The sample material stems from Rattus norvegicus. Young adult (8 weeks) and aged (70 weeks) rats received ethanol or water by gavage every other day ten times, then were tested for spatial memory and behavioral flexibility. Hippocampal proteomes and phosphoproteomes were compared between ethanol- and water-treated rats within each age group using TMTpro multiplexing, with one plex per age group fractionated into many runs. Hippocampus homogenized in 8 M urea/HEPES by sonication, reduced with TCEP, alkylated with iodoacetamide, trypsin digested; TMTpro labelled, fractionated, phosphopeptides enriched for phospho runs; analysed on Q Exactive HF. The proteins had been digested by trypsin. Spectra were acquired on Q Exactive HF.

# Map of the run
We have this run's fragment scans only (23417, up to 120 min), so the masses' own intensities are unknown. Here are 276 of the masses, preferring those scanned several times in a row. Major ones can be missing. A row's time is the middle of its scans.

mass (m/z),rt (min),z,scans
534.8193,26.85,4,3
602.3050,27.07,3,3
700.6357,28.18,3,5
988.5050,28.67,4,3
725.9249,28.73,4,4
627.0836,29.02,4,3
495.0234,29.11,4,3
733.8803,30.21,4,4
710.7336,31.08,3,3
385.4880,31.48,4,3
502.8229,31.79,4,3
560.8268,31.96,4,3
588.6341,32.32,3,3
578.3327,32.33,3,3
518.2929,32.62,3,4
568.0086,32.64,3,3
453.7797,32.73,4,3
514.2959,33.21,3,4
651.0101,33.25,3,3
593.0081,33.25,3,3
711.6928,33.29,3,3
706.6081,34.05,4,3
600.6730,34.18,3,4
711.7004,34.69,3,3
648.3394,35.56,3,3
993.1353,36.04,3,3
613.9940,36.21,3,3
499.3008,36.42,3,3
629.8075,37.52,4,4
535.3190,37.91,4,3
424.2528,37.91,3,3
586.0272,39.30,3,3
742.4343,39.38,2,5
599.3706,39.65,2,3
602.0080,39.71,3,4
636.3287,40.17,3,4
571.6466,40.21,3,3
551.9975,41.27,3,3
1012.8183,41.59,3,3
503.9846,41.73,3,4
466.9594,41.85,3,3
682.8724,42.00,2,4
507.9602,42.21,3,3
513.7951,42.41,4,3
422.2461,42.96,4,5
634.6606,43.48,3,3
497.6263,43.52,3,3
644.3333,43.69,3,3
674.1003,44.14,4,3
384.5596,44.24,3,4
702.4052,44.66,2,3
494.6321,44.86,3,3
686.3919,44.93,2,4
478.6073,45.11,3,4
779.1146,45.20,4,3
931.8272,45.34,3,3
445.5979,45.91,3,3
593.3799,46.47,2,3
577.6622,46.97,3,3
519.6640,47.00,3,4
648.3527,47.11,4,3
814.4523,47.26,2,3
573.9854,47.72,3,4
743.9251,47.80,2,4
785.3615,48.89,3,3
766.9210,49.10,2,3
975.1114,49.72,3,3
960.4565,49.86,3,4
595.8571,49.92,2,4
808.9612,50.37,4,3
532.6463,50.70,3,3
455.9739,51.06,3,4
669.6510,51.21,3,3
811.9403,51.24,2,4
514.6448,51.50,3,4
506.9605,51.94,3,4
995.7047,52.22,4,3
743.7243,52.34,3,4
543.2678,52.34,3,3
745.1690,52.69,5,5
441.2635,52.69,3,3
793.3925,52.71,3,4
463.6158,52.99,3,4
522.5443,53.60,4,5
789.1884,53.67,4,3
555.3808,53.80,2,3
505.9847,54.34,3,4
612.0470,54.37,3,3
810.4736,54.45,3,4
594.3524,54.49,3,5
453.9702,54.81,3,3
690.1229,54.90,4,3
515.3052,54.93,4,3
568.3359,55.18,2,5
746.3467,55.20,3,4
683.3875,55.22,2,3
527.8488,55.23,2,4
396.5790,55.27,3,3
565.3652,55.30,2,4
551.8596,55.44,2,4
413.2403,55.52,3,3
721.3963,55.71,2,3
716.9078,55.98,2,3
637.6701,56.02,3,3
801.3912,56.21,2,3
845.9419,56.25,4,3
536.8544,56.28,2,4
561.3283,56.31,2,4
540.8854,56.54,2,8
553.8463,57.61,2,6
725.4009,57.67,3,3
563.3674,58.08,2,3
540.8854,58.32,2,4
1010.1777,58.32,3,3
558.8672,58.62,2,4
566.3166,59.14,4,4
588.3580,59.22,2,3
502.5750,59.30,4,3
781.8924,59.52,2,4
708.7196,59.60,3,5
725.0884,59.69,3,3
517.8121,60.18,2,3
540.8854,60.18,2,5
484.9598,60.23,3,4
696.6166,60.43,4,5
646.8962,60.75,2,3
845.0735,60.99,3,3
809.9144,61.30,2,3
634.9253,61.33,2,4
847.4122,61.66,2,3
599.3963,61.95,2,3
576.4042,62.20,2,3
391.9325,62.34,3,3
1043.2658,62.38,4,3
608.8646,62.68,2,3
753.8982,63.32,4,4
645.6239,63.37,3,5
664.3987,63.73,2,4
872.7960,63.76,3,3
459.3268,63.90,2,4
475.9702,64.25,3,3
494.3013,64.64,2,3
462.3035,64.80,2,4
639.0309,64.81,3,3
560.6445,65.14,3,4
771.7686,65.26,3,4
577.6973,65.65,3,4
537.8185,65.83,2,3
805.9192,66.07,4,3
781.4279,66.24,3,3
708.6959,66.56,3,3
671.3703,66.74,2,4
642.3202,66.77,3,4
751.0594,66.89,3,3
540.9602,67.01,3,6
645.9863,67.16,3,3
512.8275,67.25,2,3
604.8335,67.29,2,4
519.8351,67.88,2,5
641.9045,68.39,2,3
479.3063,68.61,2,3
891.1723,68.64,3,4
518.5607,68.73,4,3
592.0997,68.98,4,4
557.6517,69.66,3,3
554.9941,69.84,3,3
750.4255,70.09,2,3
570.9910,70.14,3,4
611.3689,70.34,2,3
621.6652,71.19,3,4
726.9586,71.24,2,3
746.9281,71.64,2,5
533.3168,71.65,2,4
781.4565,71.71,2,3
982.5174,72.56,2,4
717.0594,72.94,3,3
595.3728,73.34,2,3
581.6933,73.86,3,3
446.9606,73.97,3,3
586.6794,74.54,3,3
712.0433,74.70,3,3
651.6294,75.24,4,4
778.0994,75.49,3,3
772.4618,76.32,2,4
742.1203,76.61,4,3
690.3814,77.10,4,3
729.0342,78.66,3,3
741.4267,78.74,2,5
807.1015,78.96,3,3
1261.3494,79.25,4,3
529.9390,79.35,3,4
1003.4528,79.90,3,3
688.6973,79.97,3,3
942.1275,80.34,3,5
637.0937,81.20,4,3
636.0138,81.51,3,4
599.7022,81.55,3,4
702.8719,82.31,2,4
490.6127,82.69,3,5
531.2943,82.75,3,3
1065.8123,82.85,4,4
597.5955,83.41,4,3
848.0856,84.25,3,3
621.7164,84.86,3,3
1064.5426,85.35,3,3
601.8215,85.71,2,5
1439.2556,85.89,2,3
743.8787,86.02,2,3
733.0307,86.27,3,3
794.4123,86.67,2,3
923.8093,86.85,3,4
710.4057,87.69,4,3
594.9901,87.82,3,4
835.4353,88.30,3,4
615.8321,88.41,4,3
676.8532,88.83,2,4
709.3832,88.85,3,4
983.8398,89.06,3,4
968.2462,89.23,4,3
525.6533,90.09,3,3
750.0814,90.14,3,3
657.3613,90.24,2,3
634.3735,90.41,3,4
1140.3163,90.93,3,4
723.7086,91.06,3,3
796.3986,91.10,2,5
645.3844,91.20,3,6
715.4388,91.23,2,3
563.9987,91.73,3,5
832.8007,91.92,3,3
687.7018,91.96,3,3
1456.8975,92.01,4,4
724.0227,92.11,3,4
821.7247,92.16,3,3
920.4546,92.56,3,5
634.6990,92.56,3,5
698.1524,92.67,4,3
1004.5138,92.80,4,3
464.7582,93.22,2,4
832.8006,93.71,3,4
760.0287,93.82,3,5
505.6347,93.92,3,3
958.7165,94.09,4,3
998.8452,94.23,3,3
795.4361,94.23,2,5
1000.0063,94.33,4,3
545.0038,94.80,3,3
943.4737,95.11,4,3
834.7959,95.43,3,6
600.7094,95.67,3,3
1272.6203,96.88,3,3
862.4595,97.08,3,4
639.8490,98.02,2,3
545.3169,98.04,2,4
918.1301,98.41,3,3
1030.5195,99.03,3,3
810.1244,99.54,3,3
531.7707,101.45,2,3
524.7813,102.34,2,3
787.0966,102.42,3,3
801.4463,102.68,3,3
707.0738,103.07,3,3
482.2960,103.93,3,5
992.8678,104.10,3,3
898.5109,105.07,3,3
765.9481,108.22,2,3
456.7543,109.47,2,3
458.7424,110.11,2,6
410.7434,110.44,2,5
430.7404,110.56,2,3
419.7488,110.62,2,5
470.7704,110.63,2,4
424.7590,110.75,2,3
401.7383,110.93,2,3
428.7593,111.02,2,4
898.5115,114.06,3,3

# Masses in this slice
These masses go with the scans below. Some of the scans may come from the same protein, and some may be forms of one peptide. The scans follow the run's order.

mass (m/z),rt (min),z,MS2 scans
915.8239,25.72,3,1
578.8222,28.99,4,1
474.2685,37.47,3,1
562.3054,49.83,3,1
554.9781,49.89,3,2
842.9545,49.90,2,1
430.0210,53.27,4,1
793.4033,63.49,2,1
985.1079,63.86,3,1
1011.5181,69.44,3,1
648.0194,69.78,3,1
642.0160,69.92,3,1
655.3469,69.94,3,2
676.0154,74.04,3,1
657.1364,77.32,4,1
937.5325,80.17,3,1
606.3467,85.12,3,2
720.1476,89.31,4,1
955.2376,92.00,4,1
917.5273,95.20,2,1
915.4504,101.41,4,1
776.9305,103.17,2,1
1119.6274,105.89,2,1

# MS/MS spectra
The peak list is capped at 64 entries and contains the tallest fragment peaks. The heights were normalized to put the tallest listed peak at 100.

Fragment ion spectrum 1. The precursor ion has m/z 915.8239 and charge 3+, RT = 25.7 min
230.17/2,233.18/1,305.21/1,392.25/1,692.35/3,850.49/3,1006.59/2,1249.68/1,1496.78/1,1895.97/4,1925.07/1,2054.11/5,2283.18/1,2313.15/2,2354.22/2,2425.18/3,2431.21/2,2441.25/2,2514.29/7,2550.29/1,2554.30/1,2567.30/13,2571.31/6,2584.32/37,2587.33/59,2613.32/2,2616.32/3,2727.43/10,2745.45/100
Peptide candidates:
1. [+304.2071]-SAGGDENK[+304.2071]ENERPSAGSK[+304.2071]	probable
Identified fragments:
305.21 → tag ion
392.25 → b1+
692.35 → b5+
850.49 → y6+
1006.59 → y7+
1249.68 → y9+
1496.78 → b9+
1895.97 → b12+
1925.07 → y12+
2054.11 → y13+
2283.18 → y16+
2354.22 → y17+
2745.45 → precursor+

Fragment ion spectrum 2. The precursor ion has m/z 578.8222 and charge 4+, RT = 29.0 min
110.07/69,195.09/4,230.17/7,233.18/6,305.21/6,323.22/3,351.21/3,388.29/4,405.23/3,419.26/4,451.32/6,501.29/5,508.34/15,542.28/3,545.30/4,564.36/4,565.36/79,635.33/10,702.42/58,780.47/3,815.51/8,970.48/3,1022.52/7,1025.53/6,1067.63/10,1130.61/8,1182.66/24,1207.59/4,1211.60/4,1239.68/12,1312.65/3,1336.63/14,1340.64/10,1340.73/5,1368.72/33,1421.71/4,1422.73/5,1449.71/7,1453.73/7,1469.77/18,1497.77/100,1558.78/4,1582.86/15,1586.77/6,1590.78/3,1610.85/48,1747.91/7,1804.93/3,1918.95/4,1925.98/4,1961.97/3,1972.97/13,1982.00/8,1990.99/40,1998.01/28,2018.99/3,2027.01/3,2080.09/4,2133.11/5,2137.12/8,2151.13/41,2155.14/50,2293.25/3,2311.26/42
Peptide candidates:
1. [+304.2071]-NTDK[+304.2071]N[+0.9840]GEELHGGK[+304.2071]	confident
Identified fragments:
110.07 → immonium H
195.09 → internal HG
305.21 → tag ion
419.26 → b1+
451.32 → y1+
508.34 → y2+
565.36 → y3+
635.33 → b3+
702.42 → y4+
815.51 → y5+
1067.63 → b4+
1130.61 → y8+
1182.66 → b5+
1239.68 → b6+
1340.73 → a7+
1368.72 → b7+
1469.77 → a8+
1497.77 → b8+
1582.86 → a9+
1610.85 → b9+
1747.91 → b10+
1804.93 → b11+

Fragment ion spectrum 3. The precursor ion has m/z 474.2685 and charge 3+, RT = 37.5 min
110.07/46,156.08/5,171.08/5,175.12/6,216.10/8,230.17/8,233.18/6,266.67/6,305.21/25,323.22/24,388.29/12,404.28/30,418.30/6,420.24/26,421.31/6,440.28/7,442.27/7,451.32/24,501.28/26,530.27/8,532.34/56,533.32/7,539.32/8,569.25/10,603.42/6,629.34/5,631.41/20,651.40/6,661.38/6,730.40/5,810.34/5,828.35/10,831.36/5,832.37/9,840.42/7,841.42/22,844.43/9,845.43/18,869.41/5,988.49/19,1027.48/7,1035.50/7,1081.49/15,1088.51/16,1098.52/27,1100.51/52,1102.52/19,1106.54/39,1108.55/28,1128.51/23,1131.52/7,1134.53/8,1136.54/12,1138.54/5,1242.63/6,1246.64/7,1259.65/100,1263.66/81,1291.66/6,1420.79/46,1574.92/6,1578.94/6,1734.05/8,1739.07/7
Peptide candidates: unidentified

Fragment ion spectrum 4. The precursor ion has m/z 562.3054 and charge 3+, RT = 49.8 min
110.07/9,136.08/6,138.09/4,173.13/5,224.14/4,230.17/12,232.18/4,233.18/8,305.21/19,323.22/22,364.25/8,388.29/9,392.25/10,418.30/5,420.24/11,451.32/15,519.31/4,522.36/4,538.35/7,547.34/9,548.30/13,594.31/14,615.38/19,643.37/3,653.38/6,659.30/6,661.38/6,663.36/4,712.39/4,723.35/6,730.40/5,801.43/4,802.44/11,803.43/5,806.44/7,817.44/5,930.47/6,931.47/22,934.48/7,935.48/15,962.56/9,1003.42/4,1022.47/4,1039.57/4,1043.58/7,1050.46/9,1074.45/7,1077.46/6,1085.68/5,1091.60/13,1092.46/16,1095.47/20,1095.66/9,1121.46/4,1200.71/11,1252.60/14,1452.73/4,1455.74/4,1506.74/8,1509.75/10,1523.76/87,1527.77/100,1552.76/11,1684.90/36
Peptide candidates: no peptide assigned

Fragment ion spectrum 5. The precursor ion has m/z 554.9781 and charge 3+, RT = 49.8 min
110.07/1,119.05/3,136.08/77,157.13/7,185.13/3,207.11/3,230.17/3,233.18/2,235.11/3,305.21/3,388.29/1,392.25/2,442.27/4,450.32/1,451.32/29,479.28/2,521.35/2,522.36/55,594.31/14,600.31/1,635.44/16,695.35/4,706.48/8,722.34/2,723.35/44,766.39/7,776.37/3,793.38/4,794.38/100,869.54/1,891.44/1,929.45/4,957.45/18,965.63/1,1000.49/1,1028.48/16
Peptide candidates:
1. [+304.2071]-SSDEAYAIAK[+304.2071]	confident
Identified fragments:
136.08 → immonium Y
157.13 → internal AI-CO
185.13 → internal AI
207.11 → internal AY-CO
235.11 → internal AY
305.21 → tag ion
392.25 → b1+
451.32 → y1+
479.28 → b2+
522.36 → y2+
594.31 → b3+
635.44 → y3+
695.35 → a4+
706.48 → y4+
723.35 → b4+
766.39 → a5+
776.37 → b5-H2O+
794.38 → b5+
869.54 → y5+
929.45 → a6+
957.45 → b6+
1000.49 → a7+
1028.48 → b7+

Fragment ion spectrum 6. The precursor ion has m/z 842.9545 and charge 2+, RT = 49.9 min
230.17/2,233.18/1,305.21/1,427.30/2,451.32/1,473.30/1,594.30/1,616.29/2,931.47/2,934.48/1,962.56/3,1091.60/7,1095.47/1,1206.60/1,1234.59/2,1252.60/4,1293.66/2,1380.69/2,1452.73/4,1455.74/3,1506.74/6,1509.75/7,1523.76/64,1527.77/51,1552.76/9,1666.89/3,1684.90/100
Peptide candidates:
1. [+304.2071]-SSDEAYAIAK[+304.2071] with a sodium ion in place of a proton (+21.982 Da); the site is not settled	possible
Identified fragments:
305.21 → tag ion
451.32 → y1+
594.30 → b3+
1091.60 → y7+
1234.59 → b9+
1293.66 → y9+
1684.90 → precursor+

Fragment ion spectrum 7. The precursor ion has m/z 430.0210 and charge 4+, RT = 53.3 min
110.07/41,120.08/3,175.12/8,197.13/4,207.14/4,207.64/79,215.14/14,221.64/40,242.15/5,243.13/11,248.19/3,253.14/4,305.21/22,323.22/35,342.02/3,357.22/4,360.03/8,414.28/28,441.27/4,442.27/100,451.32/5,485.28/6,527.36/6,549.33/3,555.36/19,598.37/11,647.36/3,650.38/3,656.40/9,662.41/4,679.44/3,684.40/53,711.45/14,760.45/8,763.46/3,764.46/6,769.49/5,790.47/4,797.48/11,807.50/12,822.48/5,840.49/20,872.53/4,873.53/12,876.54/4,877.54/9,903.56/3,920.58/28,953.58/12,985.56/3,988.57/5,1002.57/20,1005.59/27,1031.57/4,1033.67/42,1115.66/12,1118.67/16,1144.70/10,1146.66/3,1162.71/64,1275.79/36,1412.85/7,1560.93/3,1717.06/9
Peptide candidates:
1. [+304.2071]-HLEVK[+304.2071]VEVR	probable
Identified fragments:
110.07 → immonium H
175.12 → y1+
215.14 → internal LE-CO
221.64 → b1++
243.13 → internal LE
305.21 → tag ion
414.28 → a1+
442.27 → b1+
527.36 → a2+
555.36 → b2+
656.40 → a3+
684.40 → b3+
763.46 → b8-NH3++
1033.67 → y6+
1144.70 → y7-H2O+
1162.71 → y7+
1275.79 → y8+
1717.06 → precursor+

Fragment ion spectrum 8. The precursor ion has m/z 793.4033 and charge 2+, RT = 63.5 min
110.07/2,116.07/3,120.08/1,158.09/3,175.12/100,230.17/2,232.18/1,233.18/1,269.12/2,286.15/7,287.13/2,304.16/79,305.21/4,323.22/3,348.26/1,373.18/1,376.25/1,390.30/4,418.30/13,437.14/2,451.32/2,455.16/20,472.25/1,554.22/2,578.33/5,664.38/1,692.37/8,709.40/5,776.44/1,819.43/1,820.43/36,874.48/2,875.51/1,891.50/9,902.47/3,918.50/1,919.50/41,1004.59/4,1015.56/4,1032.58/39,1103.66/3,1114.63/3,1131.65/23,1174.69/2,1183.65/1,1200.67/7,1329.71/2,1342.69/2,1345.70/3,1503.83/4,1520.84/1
Peptide candidates:
1. [+304.2071]-IC[+57.0215]NQVLVC[+47.9847]ER	probable
Identified fragments:
158.09 → y1-NH3+
175.12 → y1+
286.15 → y2-H2O+
287.13 → y2-NH3+
304.16 → y2+
305.21 → tag ion
390.30 → a1+
418.30 → b1+
437.14 → y3-H2O+
455.16 → y3+
554.22 → y4+
578.33 → b2+
664.38 → a3+
692.37 → b3+
820.43 → b4+
891.50 → a5+
902.47 → b5-NH3+
919.50 → b5+
1004.59 → a6+
1015.56 → b6-NH3+
1032.58 → b6+
1103.66 → a7+
1114.63 → b7-NH3+
1131.65 → b7+

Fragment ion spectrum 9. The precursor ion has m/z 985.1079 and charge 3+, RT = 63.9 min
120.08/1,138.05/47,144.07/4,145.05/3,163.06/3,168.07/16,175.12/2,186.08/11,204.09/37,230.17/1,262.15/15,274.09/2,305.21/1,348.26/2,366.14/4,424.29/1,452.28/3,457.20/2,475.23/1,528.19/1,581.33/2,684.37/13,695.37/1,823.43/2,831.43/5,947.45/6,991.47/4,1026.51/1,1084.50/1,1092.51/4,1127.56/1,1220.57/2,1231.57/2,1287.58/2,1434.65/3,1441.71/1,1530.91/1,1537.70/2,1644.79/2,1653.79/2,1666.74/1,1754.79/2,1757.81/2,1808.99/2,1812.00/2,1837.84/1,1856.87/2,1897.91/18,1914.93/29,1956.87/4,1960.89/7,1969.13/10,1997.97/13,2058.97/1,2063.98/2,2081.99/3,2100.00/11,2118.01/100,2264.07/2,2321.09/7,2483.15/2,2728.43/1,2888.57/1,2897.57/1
Peptide candidates:
1. [+304.2071]-FEN[+1038.3751]QTC[+57.0215]FPLPDSR	probable
Identified fragments:
120.08 → immonium F
138.05 → HexNAc fragment oxonium
144.07 → HexNAc fragment oxonium
168.07 → HexNAc-2H2O oxonium
175.12 → y1+
186.08 → HexNAc-H2O oxonium
204.09 → HexNAc oxonium
262.15 → y2+
305.21 → tag ion
366.14 → HexHexNAc oxonium
424.29 → a1+
452.28 → b1+
457.20 → y4-NH3+
528.19 → Hex2HexNAc oxonium
581.33 → b2+
684.37 → y6+
695.37 → b3+
823.43 → b4+
831.43 → y7+
991.47 → y8+
1084.50 → b6+
1092.51 → y9+
1220.57 → y10+
1231.57 → b7+
1441.71 → b9+
1653.79 → b11+
1914.93 → Y0+
2118.01 → Y1+
2264.07 → Y1+Fuc+
2321.09 → Y2+
2483.15 → Y3+

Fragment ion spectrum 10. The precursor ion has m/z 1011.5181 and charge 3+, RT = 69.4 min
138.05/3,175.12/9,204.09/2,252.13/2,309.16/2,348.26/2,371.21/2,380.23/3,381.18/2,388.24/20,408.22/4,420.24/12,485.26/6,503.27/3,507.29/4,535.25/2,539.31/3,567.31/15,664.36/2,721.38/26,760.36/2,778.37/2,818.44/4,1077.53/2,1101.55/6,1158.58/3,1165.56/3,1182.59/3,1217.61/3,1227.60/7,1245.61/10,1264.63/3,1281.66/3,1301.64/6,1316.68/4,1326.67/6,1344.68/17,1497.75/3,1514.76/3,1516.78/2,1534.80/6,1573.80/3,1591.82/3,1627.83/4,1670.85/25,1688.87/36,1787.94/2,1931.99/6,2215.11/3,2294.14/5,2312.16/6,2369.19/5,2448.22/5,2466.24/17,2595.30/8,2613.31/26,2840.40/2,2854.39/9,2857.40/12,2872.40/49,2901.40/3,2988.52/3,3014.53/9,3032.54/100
Peptide candidates:
1. [+304.2071]-DFPGPPGEGSVPGPGVVSYTTVQDGRR	confident
Identified fragments:
175.12 → y1+
309.16 → internal GPPG
371.21 → y3-NH3+
381.18 → internal PPGE
388.24 → y3+
408.22 → internal PGPGV
420.24 → b1+
485.26 → y4-H2O+
503.27 → y4+
507.29 → internal PGPGVV
535.25 → internal PGPPGE
539.31 → a2+
567.31 → b2+
664.36 → b3+
721.38 → b4+
818.44 → b5+
1101.55 → b8+
1158.58 → b9+
1165.56 → y10-NH3+
1182.59 → y10+
1217.61 → a10+
1227.60 → b10-H2O+
1245.61 → b10+
1264.63 → y11-NH3+
1281.66 → y11+
1316.68 → a11+
1326.67 → b11-H2O+
1344.68 → b11+
1516.78 → y14-H2O+
1534.80 → y14+
1573.80 → y15-H2O+
1591.82 → y15+
1670.85 → y16-H2O+
1688.87 → y16+
1787.94 → y17+
1931.99 → y19+
2215.11 → y22+
2294.14 → y23-H2O+
2312.16 → y23+
2369.19 → y24+
2448.22 → y25-H2O+
2466.24 → y25+
2595.30 → y26-H2O+
2613.31 → y26+
2840.40 → b26-H2O+
3032.54 → precursor+

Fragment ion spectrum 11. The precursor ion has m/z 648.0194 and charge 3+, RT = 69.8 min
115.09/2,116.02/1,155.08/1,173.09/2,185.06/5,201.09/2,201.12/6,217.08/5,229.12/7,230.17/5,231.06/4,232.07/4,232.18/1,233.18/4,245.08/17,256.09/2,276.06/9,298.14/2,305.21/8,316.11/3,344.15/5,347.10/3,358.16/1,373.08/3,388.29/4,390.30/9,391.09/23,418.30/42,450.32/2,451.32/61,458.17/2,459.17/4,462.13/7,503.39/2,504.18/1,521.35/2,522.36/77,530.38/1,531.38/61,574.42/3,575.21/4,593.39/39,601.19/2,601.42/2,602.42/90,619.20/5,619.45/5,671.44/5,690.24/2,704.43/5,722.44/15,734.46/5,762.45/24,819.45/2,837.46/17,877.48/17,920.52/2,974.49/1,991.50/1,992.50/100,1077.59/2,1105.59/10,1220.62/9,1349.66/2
Peptide candidates:
1. [+304.2071]-ILAC[+57.0215]DDLDEAAK[+304.2071]	confident
Identified fragments:
173.09 → internal EA-CO
201.09 → internal EA
201.12 → internal DL-CO
217.08 → internal DE-CO
229.12 → internal DL
231.06 → internal DD
232.07 → internal AC[+57.0215]
245.08 → internal DE
276.06 → internal C[+57.0215]D
305.21 → tag ion
316.11 → internal DEA
344.15 → internal DDL
347.10 → internal AC[+57.0215]D
358.16 → internal LDE
390.30 → a1+
391.09 → internal C[+57.0215]DD
418.30 → b1+
451.32 → y1+
459.17 → internal DDLD
462.13 → internal AC[+57.0215]DD
503.39 → a2+
504.18 → internal C[+57.0215]DDL
522.36 → y2+
531.38 → b2+
574.42 → a3+
593.39 → y3+
602.42 → b3+
704.43 → y4-H2O+
722.44 → y4+
734.46 → a4+
762.45 → b4+
819.45 → y5-H2O+
837.46 → y5+
877.48 → b5+
974.49 → b6-H2O+
992.50 → b6+
1077.59 → a7+
1105.59 → b7+
1220.62 → b8+
1349.66 → b9+

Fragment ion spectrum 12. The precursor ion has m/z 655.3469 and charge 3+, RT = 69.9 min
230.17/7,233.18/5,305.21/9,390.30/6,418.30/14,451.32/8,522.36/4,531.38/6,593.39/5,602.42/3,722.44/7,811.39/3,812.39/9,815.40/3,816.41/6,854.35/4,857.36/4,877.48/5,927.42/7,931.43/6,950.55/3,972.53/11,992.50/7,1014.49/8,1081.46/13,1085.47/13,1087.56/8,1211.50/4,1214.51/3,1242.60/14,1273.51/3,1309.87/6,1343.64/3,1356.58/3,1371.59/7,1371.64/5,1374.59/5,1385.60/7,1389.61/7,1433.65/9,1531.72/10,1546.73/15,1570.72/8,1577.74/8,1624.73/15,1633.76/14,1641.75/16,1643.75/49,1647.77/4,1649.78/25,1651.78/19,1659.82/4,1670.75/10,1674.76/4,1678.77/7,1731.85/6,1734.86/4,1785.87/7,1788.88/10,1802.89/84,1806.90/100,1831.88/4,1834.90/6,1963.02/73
Peptide candidates: no peptide assigned

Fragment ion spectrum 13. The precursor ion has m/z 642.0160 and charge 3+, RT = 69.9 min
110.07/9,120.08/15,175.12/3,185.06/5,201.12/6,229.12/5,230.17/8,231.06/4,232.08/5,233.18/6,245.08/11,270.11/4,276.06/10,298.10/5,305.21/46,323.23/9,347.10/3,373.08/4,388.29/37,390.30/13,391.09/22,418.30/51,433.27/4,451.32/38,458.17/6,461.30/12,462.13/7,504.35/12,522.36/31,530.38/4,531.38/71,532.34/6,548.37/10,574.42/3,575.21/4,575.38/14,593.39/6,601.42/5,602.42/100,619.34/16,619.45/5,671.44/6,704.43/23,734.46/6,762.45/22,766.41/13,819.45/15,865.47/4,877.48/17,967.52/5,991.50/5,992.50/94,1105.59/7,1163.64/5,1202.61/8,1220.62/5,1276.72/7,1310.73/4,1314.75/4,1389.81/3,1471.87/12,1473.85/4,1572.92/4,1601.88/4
Against scan 11, this peptide measures about 18.01 Da lighter. The peaks in common include that scan's b4+, b5+, b6+, b7+, b8+, y1+, y2+ and y3+. Shifted by that mass: that scan's y4+ to 704.43, y5+ to 819.45.
Peptide candidates:
1. [+304.2071]-ILAC[+57.0215]DDLDE[-18.0106]AAK[+304.2071]	likely
2. [+304.2071]-ILAC[+57.0215]DDLD[-18.0106]EAAK[+304.2071]	unlikely
The peaks do not settle the modification site.
Identified fragments under the best match:
201.12 → internal DL-CO
229.12 → internal DL
231.06 → internal DD
232.08 → internal AC[+57.0215]
276.06 → internal C[+57.0215]D
298.10 → internal DE[-18.0106]A
305.21 → tag ion
347.10 → internal AC[+57.0215]D
390.30 → a1+
391.09 → internal C[+57.0215]DD
418.30 → b1+
451.32 → y1+
462.13 → internal AC[+57.0215]DD
504.35 → y2-H2O+
522.36 → y2+
531.38 → b2+
574.42 → a3+
575.38 → y3-H2O+
593.39 → y3+
602.42 → b3+
704.43 → y4+
734.46 → a4+
762.45 → b4+
819.45 → y5+
877.48 → b5+
992.50 → b6+
1105.59 → b7+
1202.61 → b8-H2O+
1220.62 → b8+

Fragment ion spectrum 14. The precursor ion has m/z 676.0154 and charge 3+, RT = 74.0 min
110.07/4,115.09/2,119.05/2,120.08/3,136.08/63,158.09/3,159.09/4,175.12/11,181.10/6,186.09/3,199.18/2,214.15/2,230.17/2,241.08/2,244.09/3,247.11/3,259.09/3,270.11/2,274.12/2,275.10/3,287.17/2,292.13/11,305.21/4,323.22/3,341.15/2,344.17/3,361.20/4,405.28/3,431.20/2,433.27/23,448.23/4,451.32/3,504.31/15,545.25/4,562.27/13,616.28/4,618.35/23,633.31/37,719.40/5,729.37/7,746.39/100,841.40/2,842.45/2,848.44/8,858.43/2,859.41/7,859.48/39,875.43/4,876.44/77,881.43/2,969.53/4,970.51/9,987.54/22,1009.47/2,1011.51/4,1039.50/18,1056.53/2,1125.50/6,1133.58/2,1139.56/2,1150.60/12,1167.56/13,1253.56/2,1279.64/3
Peptide candidates:
1. [+304.2071]-QANEEYQILANSWR	confident
Identified fragments:
136.08 → immonium Y
158.09 → y1-NH3+
159.09 → immonium W
175.12 → y1+
186.09 → internal AN
241.08 → internal EE-H2O
244.09 → internal NE
259.09 → internal EE
274.12 → internal SW
292.13 → internal YQ
305.21 → tag ion
344.17 → y2-NH3+
361.20 → y2+
405.28 → a1+
431.20 → y3-NH3+
433.27 → b1+
448.23 → y3+
504.31 → b2+
545.25 → y4-NH3+
562.27 → y4+
616.28 → y5-NH3+
618.35 → b3+
633.31 → y5+
729.37 → y6-NH3+
746.39 → y6+
842.45 → y7-NH3+
848.44 → a5+
858.43 → b5-H2O+
859.41 → b5-NH3+
859.48 → y7+
876.44 → b5+
969.53 → y8-H2O+
970.51 → y8-NH3+
987.54 → y8+
1011.51 → a6+
1039.50 → b6+
1133.58 → y9-NH3+
1139.56 → a7+
1150.60 → y9+
1167.56 → b7+
1279.64 → y10+

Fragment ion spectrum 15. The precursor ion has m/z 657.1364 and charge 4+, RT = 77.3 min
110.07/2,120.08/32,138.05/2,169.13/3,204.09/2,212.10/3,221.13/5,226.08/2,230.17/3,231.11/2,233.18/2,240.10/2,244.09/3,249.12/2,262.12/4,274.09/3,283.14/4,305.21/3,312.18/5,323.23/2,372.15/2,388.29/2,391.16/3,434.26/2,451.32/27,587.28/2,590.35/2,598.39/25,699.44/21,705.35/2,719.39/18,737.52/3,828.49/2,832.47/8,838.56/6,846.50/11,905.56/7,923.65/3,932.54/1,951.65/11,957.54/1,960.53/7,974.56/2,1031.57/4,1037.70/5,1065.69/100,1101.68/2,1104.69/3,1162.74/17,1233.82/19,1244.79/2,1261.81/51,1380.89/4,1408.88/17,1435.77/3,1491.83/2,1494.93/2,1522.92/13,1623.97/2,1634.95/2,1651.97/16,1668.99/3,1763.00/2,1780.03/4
Peptide candidates:
1. [+304.2071]-K[+304.2071]TLNPVFNEQFTFK[+304.2071]	confident
Identified fragments:
120.08 → immonium F
212.10 → internal NP
221.13 → internal FT-CO
226.08 → internal NE-H2O
231.11 → internal FT-H2O
244.09 → internal NE
249.12 → internal FT
262.12 → internal FN
305.21 → tag ion
372.15 → internal NEQ
391.16 → internal FNE
451.32 → y1+
587.28 → internal PVFNE
598.39 → y2+
699.44 → y3+
737.52 → b1+
828.49 → y4-H2O+
838.56 → b2+
846.50 → y4+
923.65 → a3+
951.65 → b3+
957.54 → y5-NH3+
974.56 → y5+
1037.70 → a4+
1065.69 → b4+
1162.74 → b5+
1233.82 → a6+
1244.79 → b6-NH3+
1261.81 → b6+
1380.89 → a7+
1408.88 → b7+
1494.93 → a8+
1522.92 → b8+
1623.97 → a9+
1634.95 → b9-NH3+
1651.97 → b9+
1763.00 → b10-NH3+
1780.03 → b10+

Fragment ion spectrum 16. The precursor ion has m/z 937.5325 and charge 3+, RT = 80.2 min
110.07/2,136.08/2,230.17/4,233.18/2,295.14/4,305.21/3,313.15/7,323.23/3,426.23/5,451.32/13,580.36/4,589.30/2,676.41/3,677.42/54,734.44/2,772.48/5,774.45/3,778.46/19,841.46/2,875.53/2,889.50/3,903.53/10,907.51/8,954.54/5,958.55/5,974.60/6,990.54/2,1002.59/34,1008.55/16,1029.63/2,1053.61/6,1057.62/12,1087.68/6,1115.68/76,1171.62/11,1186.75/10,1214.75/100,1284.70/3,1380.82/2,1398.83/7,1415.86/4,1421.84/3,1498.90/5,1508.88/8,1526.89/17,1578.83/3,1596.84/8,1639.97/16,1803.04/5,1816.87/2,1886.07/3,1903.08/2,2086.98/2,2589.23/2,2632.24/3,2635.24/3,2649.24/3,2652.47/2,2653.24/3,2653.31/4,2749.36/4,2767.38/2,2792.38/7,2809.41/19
Peptide candidates: none found

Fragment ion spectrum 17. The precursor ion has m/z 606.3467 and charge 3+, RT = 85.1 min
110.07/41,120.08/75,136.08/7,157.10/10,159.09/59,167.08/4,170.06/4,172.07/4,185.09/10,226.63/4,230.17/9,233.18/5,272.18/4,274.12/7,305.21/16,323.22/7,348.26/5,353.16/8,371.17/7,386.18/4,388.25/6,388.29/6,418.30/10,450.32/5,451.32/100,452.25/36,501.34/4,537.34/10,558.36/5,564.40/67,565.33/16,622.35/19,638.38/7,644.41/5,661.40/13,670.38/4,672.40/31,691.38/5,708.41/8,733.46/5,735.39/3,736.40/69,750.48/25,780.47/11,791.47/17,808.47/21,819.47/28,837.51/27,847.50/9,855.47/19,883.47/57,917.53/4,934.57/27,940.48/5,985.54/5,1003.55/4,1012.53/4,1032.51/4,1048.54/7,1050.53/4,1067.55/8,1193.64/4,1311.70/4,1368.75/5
Peptide candidates:
1. [+304.2071]-M[+15.9949]IGNFPSWLK[+304.2071]	confident
Identified fragments:
120.08 → immonium F
157.10 → internal PS-CO
159.09 → immonium W
167.08 → internal PS-H2O
172.07 → internal GN
185.09 → internal PS
274.12 → internal SW
305.21 → tag ion
353.16 → internal PSW-H2O
371.17 → internal PSW
451.32 → y1+
452.25 → b1+
501.34 → b2-CH4SO+
537.34 → a2+
558.36 → b3-CH4SO+
564.40 → y2+
565.33 → b2+
622.35 → b3+
672.40 → b4-CH4SO+
708.41 → a4+
733.46 → y3-NH3+
736.40 → b4+
750.48 → y3+
819.47 → b5-CH4SO+
837.51 → y4+
855.47 → a5+
883.47 → b5+
934.57 → y5+
1003.55 → b7-CH4SO+
1050.53 → b7-NH3+
1067.55 → b7+

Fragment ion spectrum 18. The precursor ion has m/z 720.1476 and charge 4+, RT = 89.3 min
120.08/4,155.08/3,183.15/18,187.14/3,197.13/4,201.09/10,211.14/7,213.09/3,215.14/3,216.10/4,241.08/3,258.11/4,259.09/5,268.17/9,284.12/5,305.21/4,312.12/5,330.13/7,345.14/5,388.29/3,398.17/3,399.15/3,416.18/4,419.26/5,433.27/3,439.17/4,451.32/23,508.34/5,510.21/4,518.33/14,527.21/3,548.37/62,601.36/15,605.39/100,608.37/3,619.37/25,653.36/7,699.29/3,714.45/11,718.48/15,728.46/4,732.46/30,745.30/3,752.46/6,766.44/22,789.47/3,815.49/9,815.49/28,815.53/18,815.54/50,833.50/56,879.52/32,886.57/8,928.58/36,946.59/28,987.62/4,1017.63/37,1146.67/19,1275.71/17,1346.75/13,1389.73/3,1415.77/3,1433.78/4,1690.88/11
Peptide candidates:
1. [+304.2071]-NVTLTLAEEASQEAETAPLGPK[+304.2071]	confident
Identified fragments:
155.08 → internal GP
183.15 → internal PL-CO
187.14 → internal TL-CO
197.13 → internal TL-H2O
201.09 → internal AE
211.14 → internal PL
215.14 → internal TL
216.10 → internal SQ
241.08 → internal EE-H2O
258.11 → internal QE
259.09 → internal EE
268.17 → internal PLG
305.21 → tag ion
312.12 → internal AEE-H2O
330.13 → internal AEE
345.14 → internal SQE
416.18 → internal EASQ
419.26 → b1+
451.32 → y1+
518.33 → b2+
548.37 → y2+
601.36 → b3-H2O+
605.39 → y3+
619.37 → b3+
714.45 → b4-H2O+
718.48 → y4+
732.46 → b4+
815.49 → b5-H2O+
815.53 → y5+
833.50 → b5+
886.57 → y6+
928.58 → b6-H2O+
946.59 → b6+
987.62 → y7+
1017.63 → b7+
1146.67 → b8+
1275.71 → b9+
1346.75 → b10+
1415.77 → b11-H2O+
1433.78 → b11+
1690.88 → b13+

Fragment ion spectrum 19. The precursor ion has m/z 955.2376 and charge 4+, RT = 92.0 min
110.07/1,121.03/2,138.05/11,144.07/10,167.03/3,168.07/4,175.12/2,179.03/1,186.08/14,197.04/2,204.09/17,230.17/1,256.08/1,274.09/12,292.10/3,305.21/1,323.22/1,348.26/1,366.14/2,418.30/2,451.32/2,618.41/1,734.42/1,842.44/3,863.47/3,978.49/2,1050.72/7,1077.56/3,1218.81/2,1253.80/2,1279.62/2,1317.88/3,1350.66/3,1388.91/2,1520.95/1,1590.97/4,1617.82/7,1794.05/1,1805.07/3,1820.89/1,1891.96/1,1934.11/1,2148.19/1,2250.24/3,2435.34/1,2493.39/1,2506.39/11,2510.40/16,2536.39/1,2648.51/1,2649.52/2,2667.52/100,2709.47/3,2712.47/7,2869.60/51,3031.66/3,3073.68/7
Peptide candidates:
1. [+304.2071]-LTVK[+304.2071]PAVASDVDEMTILTR with O-linked sugar of composition HexNAc2Hex1NeuAc2 (+1150.402 Da); the site is not settled	probable
Identified fragments:
138.05 → HexNAc fragment oxonium
144.07 → HexNAc fragment oxonium
168.07 → HexNAc-2H2O oxonium
175.12 → y1+
186.08 → HexNAc-H2O oxonium
204.09 → HexNAc oxonium
274.09 → NeuAc-H2O oxonium
292.10 → NeuAc oxonium
305.21 → tag ion
366.14 → HexHexNAc oxonium
418.30 → b1+
618.41 → b3+
734.42 → y6+
863.47 → y7+
978.49 → y8+
1050.72 → b4+
1077.56 → y9+
1218.81 → b6+
1279.62 → y11+
1317.88 → b7+
1350.66 → y12+
1388.91 → b8+
1590.97 → b10+
1617.82 → y15+
1805.07 → b12+
1934.11 → b13+
2148.19 → b15-H2O+
2250.24 → y18+
2493.39 → b18+
2667.52 → Y0+

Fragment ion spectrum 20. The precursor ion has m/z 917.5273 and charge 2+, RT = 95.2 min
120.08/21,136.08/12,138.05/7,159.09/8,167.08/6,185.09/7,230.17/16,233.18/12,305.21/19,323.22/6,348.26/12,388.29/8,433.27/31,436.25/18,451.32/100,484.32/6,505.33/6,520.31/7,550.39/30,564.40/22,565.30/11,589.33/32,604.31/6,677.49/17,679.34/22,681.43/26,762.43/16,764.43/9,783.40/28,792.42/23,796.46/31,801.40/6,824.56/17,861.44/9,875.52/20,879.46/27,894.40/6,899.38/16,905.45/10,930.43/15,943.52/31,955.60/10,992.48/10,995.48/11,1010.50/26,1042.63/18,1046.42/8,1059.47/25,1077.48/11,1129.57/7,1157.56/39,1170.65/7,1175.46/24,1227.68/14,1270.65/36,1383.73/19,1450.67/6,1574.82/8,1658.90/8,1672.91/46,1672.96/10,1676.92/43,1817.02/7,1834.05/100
Peptide candidates:
1. [+304.2071]-MENLSMFLIK[+304.2071]	confident
Identified fragments:
120.08 → immonium F
305.21 → tag ion
436.25 → b1+
451.32 → y1+
564.40 → y2+
565.30 → b2+
677.49 → y3+
679.34 → b3+
764.43 → a4+
792.42 → b4+
824.56 → y4+
861.44 → b5-H2O+
879.46 → b5+
955.60 → y5+
992.48 → b6-H2O+
1010.50 → b6+
1042.63 → y6+
1129.57 → a7+
1157.56 → b7+
1270.65 → b8+
1383.73 → b9+
1834.05 → precursor+

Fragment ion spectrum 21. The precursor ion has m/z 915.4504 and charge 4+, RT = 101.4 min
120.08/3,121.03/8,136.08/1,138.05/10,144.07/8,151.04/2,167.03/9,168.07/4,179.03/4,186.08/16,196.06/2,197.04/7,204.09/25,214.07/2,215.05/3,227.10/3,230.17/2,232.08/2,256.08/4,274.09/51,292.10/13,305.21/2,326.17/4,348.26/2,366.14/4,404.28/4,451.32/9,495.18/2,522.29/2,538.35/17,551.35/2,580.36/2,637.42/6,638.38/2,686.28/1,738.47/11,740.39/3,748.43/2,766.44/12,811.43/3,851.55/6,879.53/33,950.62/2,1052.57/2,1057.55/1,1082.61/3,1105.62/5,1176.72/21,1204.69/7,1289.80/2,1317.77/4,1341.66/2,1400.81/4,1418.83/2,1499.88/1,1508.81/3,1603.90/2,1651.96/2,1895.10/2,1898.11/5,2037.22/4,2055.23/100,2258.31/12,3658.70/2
Peptide candidates:
1. [+304.2071]-VFSQIPEVITVSK[+304.2071] with O-linked sugar of composition HexNAc2Hex2NeuAc3 (+1603.551 Da) (unlocalised)	probable
Identified fragments:
120.08 → immonium F
138.05 → HexNAc fragment oxonium
144.07 → HexNAc fragment oxonium
168.07 → HexNAc-2H2O oxonium
186.08 → HexNAc-H2O oxonium
204.09 → HexNAc oxonium
227.10 → internal PE
274.09 → NeuAc-H2O oxonium
292.10 → NeuAc oxonium
305.21 → tag ion
326.17 → internal PEV
366.14 → HexHexNAc oxonium
404.28 → b1+
451.32 → y1+
538.35 → y2+
551.35 → b2+
637.42 → y3+
638.38 → b3+
738.47 → y4+
748.43 → b4-H2O+
766.44 → b4+
851.55 → y5+
879.53 → b5+
950.62 → y6+
1105.62 → b7+
1176.72 → y8+
1204.69 → b8+
1289.80 → y9+
1317.77 → b9+
1400.81 → b10-H2O+
1418.83 → b10+
1499.88 → b11-H2O+
1651.96 → y12+
2055.23 → Y0+
2258.31 → Y1+

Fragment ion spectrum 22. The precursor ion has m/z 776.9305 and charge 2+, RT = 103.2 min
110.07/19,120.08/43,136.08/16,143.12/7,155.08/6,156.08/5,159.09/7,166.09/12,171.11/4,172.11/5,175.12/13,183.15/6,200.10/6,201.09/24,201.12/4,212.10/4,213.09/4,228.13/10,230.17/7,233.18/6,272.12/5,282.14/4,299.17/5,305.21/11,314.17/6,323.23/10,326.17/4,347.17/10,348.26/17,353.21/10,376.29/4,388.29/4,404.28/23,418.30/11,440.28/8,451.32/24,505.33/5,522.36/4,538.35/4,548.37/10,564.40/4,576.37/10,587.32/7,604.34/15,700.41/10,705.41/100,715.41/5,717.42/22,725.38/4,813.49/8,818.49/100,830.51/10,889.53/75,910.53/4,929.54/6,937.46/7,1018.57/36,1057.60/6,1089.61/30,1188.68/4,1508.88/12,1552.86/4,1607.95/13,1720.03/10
Peptide candidates:
1. [+304.2071]-VTAEIAEAVQAF	confident
Identified fragments:
120.08 → immonium F
143.12 → internal AV-CO
166.09 → y1+
171.11 → internal AV
172.11 → internal QA-CO
200.10 → internal QA
201.09 → internal AE
228.13 → internal VQ
272.12 → internal AEA
299.17 → internal AVQ
305.21 → tag ion
314.17 → internal AEI
347.17 → y3-H2O+
376.29 → a1+
404.28 → b1+
505.33 → b2+
548.37 → a3+
576.37 → b3+
705.41 → b4+
818.49 → b5+
889.53 → b6+
1018.57 → b7+
1089.61 → b8+
1188.68 → b9+
1552.86 → precursor+

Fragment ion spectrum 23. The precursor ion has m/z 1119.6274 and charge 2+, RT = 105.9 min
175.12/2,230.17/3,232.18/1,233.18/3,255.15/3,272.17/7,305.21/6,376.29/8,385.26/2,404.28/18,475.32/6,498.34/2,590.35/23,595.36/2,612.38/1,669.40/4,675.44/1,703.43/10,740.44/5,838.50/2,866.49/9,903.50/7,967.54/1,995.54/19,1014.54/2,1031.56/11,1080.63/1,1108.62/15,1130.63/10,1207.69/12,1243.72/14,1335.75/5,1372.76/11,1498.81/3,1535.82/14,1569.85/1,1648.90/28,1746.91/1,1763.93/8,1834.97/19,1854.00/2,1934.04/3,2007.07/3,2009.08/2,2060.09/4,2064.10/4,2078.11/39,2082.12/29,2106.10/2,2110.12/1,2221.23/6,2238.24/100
Peptide candidates:
1. [+304.2071]-VADLYELVQYAGNIIPR	confident
Identified fragments:
175.12 → y1+
255.15 → y2-NH3+
272.17 → y2+
305.21 → tag ion
376.29 → a1+
385.26 → y3+
404.28 → b1+
475.32 → b2+
498.34 → y4+
590.35 → b3+
595.36 → y5-NH3+
612.38 → y5+
669.40 → y6+
675.44 → a4+
703.43 → b4+
740.44 → y7+
838.50 → a5+
866.49 → b5+
903.50 → y8+
967.54 → a6+
995.54 → b6+
1014.54 → y9-NH3+
1031.56 → y9+
1080.63 → a7+
1108.62 → b7+
1130.63 → y10+
1207.69 → b8+
1243.72 → y11+
1335.75 → b9+
1372.76 → y12+
1498.81 → b10+
1535.82 → y13+
1569.85 → b11+
1648.90 → y14+
1746.91 → y15-NH3+
1763.93 → y15+
1834.97 → y16+
1854.00 → b14+
2238.24 → precursor+

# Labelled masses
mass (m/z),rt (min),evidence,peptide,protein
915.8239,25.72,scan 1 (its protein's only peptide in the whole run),[+304.2071]-SAGGDENK[+304.2071]ENERPSAGSK[+304.2071],Srp68 (rests on one peptide)
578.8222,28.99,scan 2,[+304.2071]-NTDK[+304.2071]N[+0.9840]GEELHGGK[+304.2071],Vps35
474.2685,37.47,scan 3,not assigned,-
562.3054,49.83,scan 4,not assigned,-
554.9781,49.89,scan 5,[+304.2071]-SSDEAYAIAK[+304.2071],Sucla2
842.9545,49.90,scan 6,"[+304.2071]-SSDEAYAIAK[+304.2071] and a sodium ion in place of a proton (+21.982 Da), position not fixed by the fragments (only a guess)","Sucla2, if the peptide is right"
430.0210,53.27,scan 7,[+304.2071]-HLEVK[+304.2071]VEVR,Epb41l2
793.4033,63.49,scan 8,[+304.2071]-IC[+57.0215]NQVLVC[+47.9847]ER,Sucla2
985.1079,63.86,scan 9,[+304.2071]-FEN[+1038.3751]QTC[+57.0215]FPLPDSR,Vcan
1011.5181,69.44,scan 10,[+304.2071]-DFPGPPGEGSVPGPGVVSYTTVQDGRR,Epb41l2
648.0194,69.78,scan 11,[+304.2071]-ILAC[+57.0215]DDLDEAAK[+304.2071],Sucla2
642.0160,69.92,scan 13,[+304.2071]-ILAC[+57.0215]DDLDE[-18.0106]AAK[+304.2071] (site uncertain),Sucla2
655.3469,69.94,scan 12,not assigned,-
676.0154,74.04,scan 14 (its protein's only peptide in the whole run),[+304.2071]-QANEEYQILANSWR,Tusc3 (rests on one peptide)
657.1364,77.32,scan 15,[+304.2071]-K[+304.2071]TLNPVFNEQFTFK[+304.2071],Syt1
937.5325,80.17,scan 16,not assigned,-
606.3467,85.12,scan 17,[+304.2071]-M[+15.9949]IGNFPSWLK[+304.2071],Tanc2
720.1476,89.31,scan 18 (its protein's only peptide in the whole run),[+304.2071]-NVTLTLAEEASQEAETAPLGPK[+304.2071],Apbb1 (rests on one peptide)
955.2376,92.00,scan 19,"[+304.2071]-LTVK[+304.2071]PAVASDVDEMTILTR and O-linked sugar of composition HexNAc2Hex1NeuAc2 (+1150.402 Da), position not fixed by the fragments",Vcan
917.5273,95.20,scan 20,[+304.2071]-MENLSMFLIK[+304.2071],Tanc2
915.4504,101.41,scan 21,[+304.2071]-VFSQIPEVITVSK[+304.2071] + O-linked sugar of composition HexNAc2Hex2NeuAc3 (+1603.551 Da) (site open),Vcan
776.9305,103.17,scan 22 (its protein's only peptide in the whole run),[+304.2071]-VTAEIAEAVQAF,Aagab (rests on one peptide)
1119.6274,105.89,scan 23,[+304.2071]-VADLYELVQYAGNIIPR,Vps35

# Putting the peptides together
- Scans 2 and 23: 2 peptides of Vacuolar protein sorting-associated protein 35 (Vps35, A0A8I6AI89). These scans cover residues 91-107 and 682-694 of its 796 residues.
- Scans 5, 8, 11 and 13: 3 peptides of Succinate--CoA ligase [ADP-forming] subunit beta, mitochondrial (Sucla2, A0A8I6A1U8). These scans cover residues 81-90, 153-162 and 415-426 of its 451 residues. Scan 6 may belong here too.
- Scans 7 and 10: 2 peptides of Erythrocyte membrane protein band 4.1-like 2 (Epb41l2, A0A0G2K162). These scans cover residues 137-145 and 561-587 of its 1048 residues.
- Scans 9, 19 and 21: 3 peptides of Versican core protein (Vcan, D4A8Y6). These scans cover residues 328-340, 577-589 and 751-769 of its 3357 residues.
- Scans 17 and 20: 2 peptides of Protein TANC2 (Tanc2, F1LTE0). These scans cover residues 565-574 and 745-754 of its 1992 residues.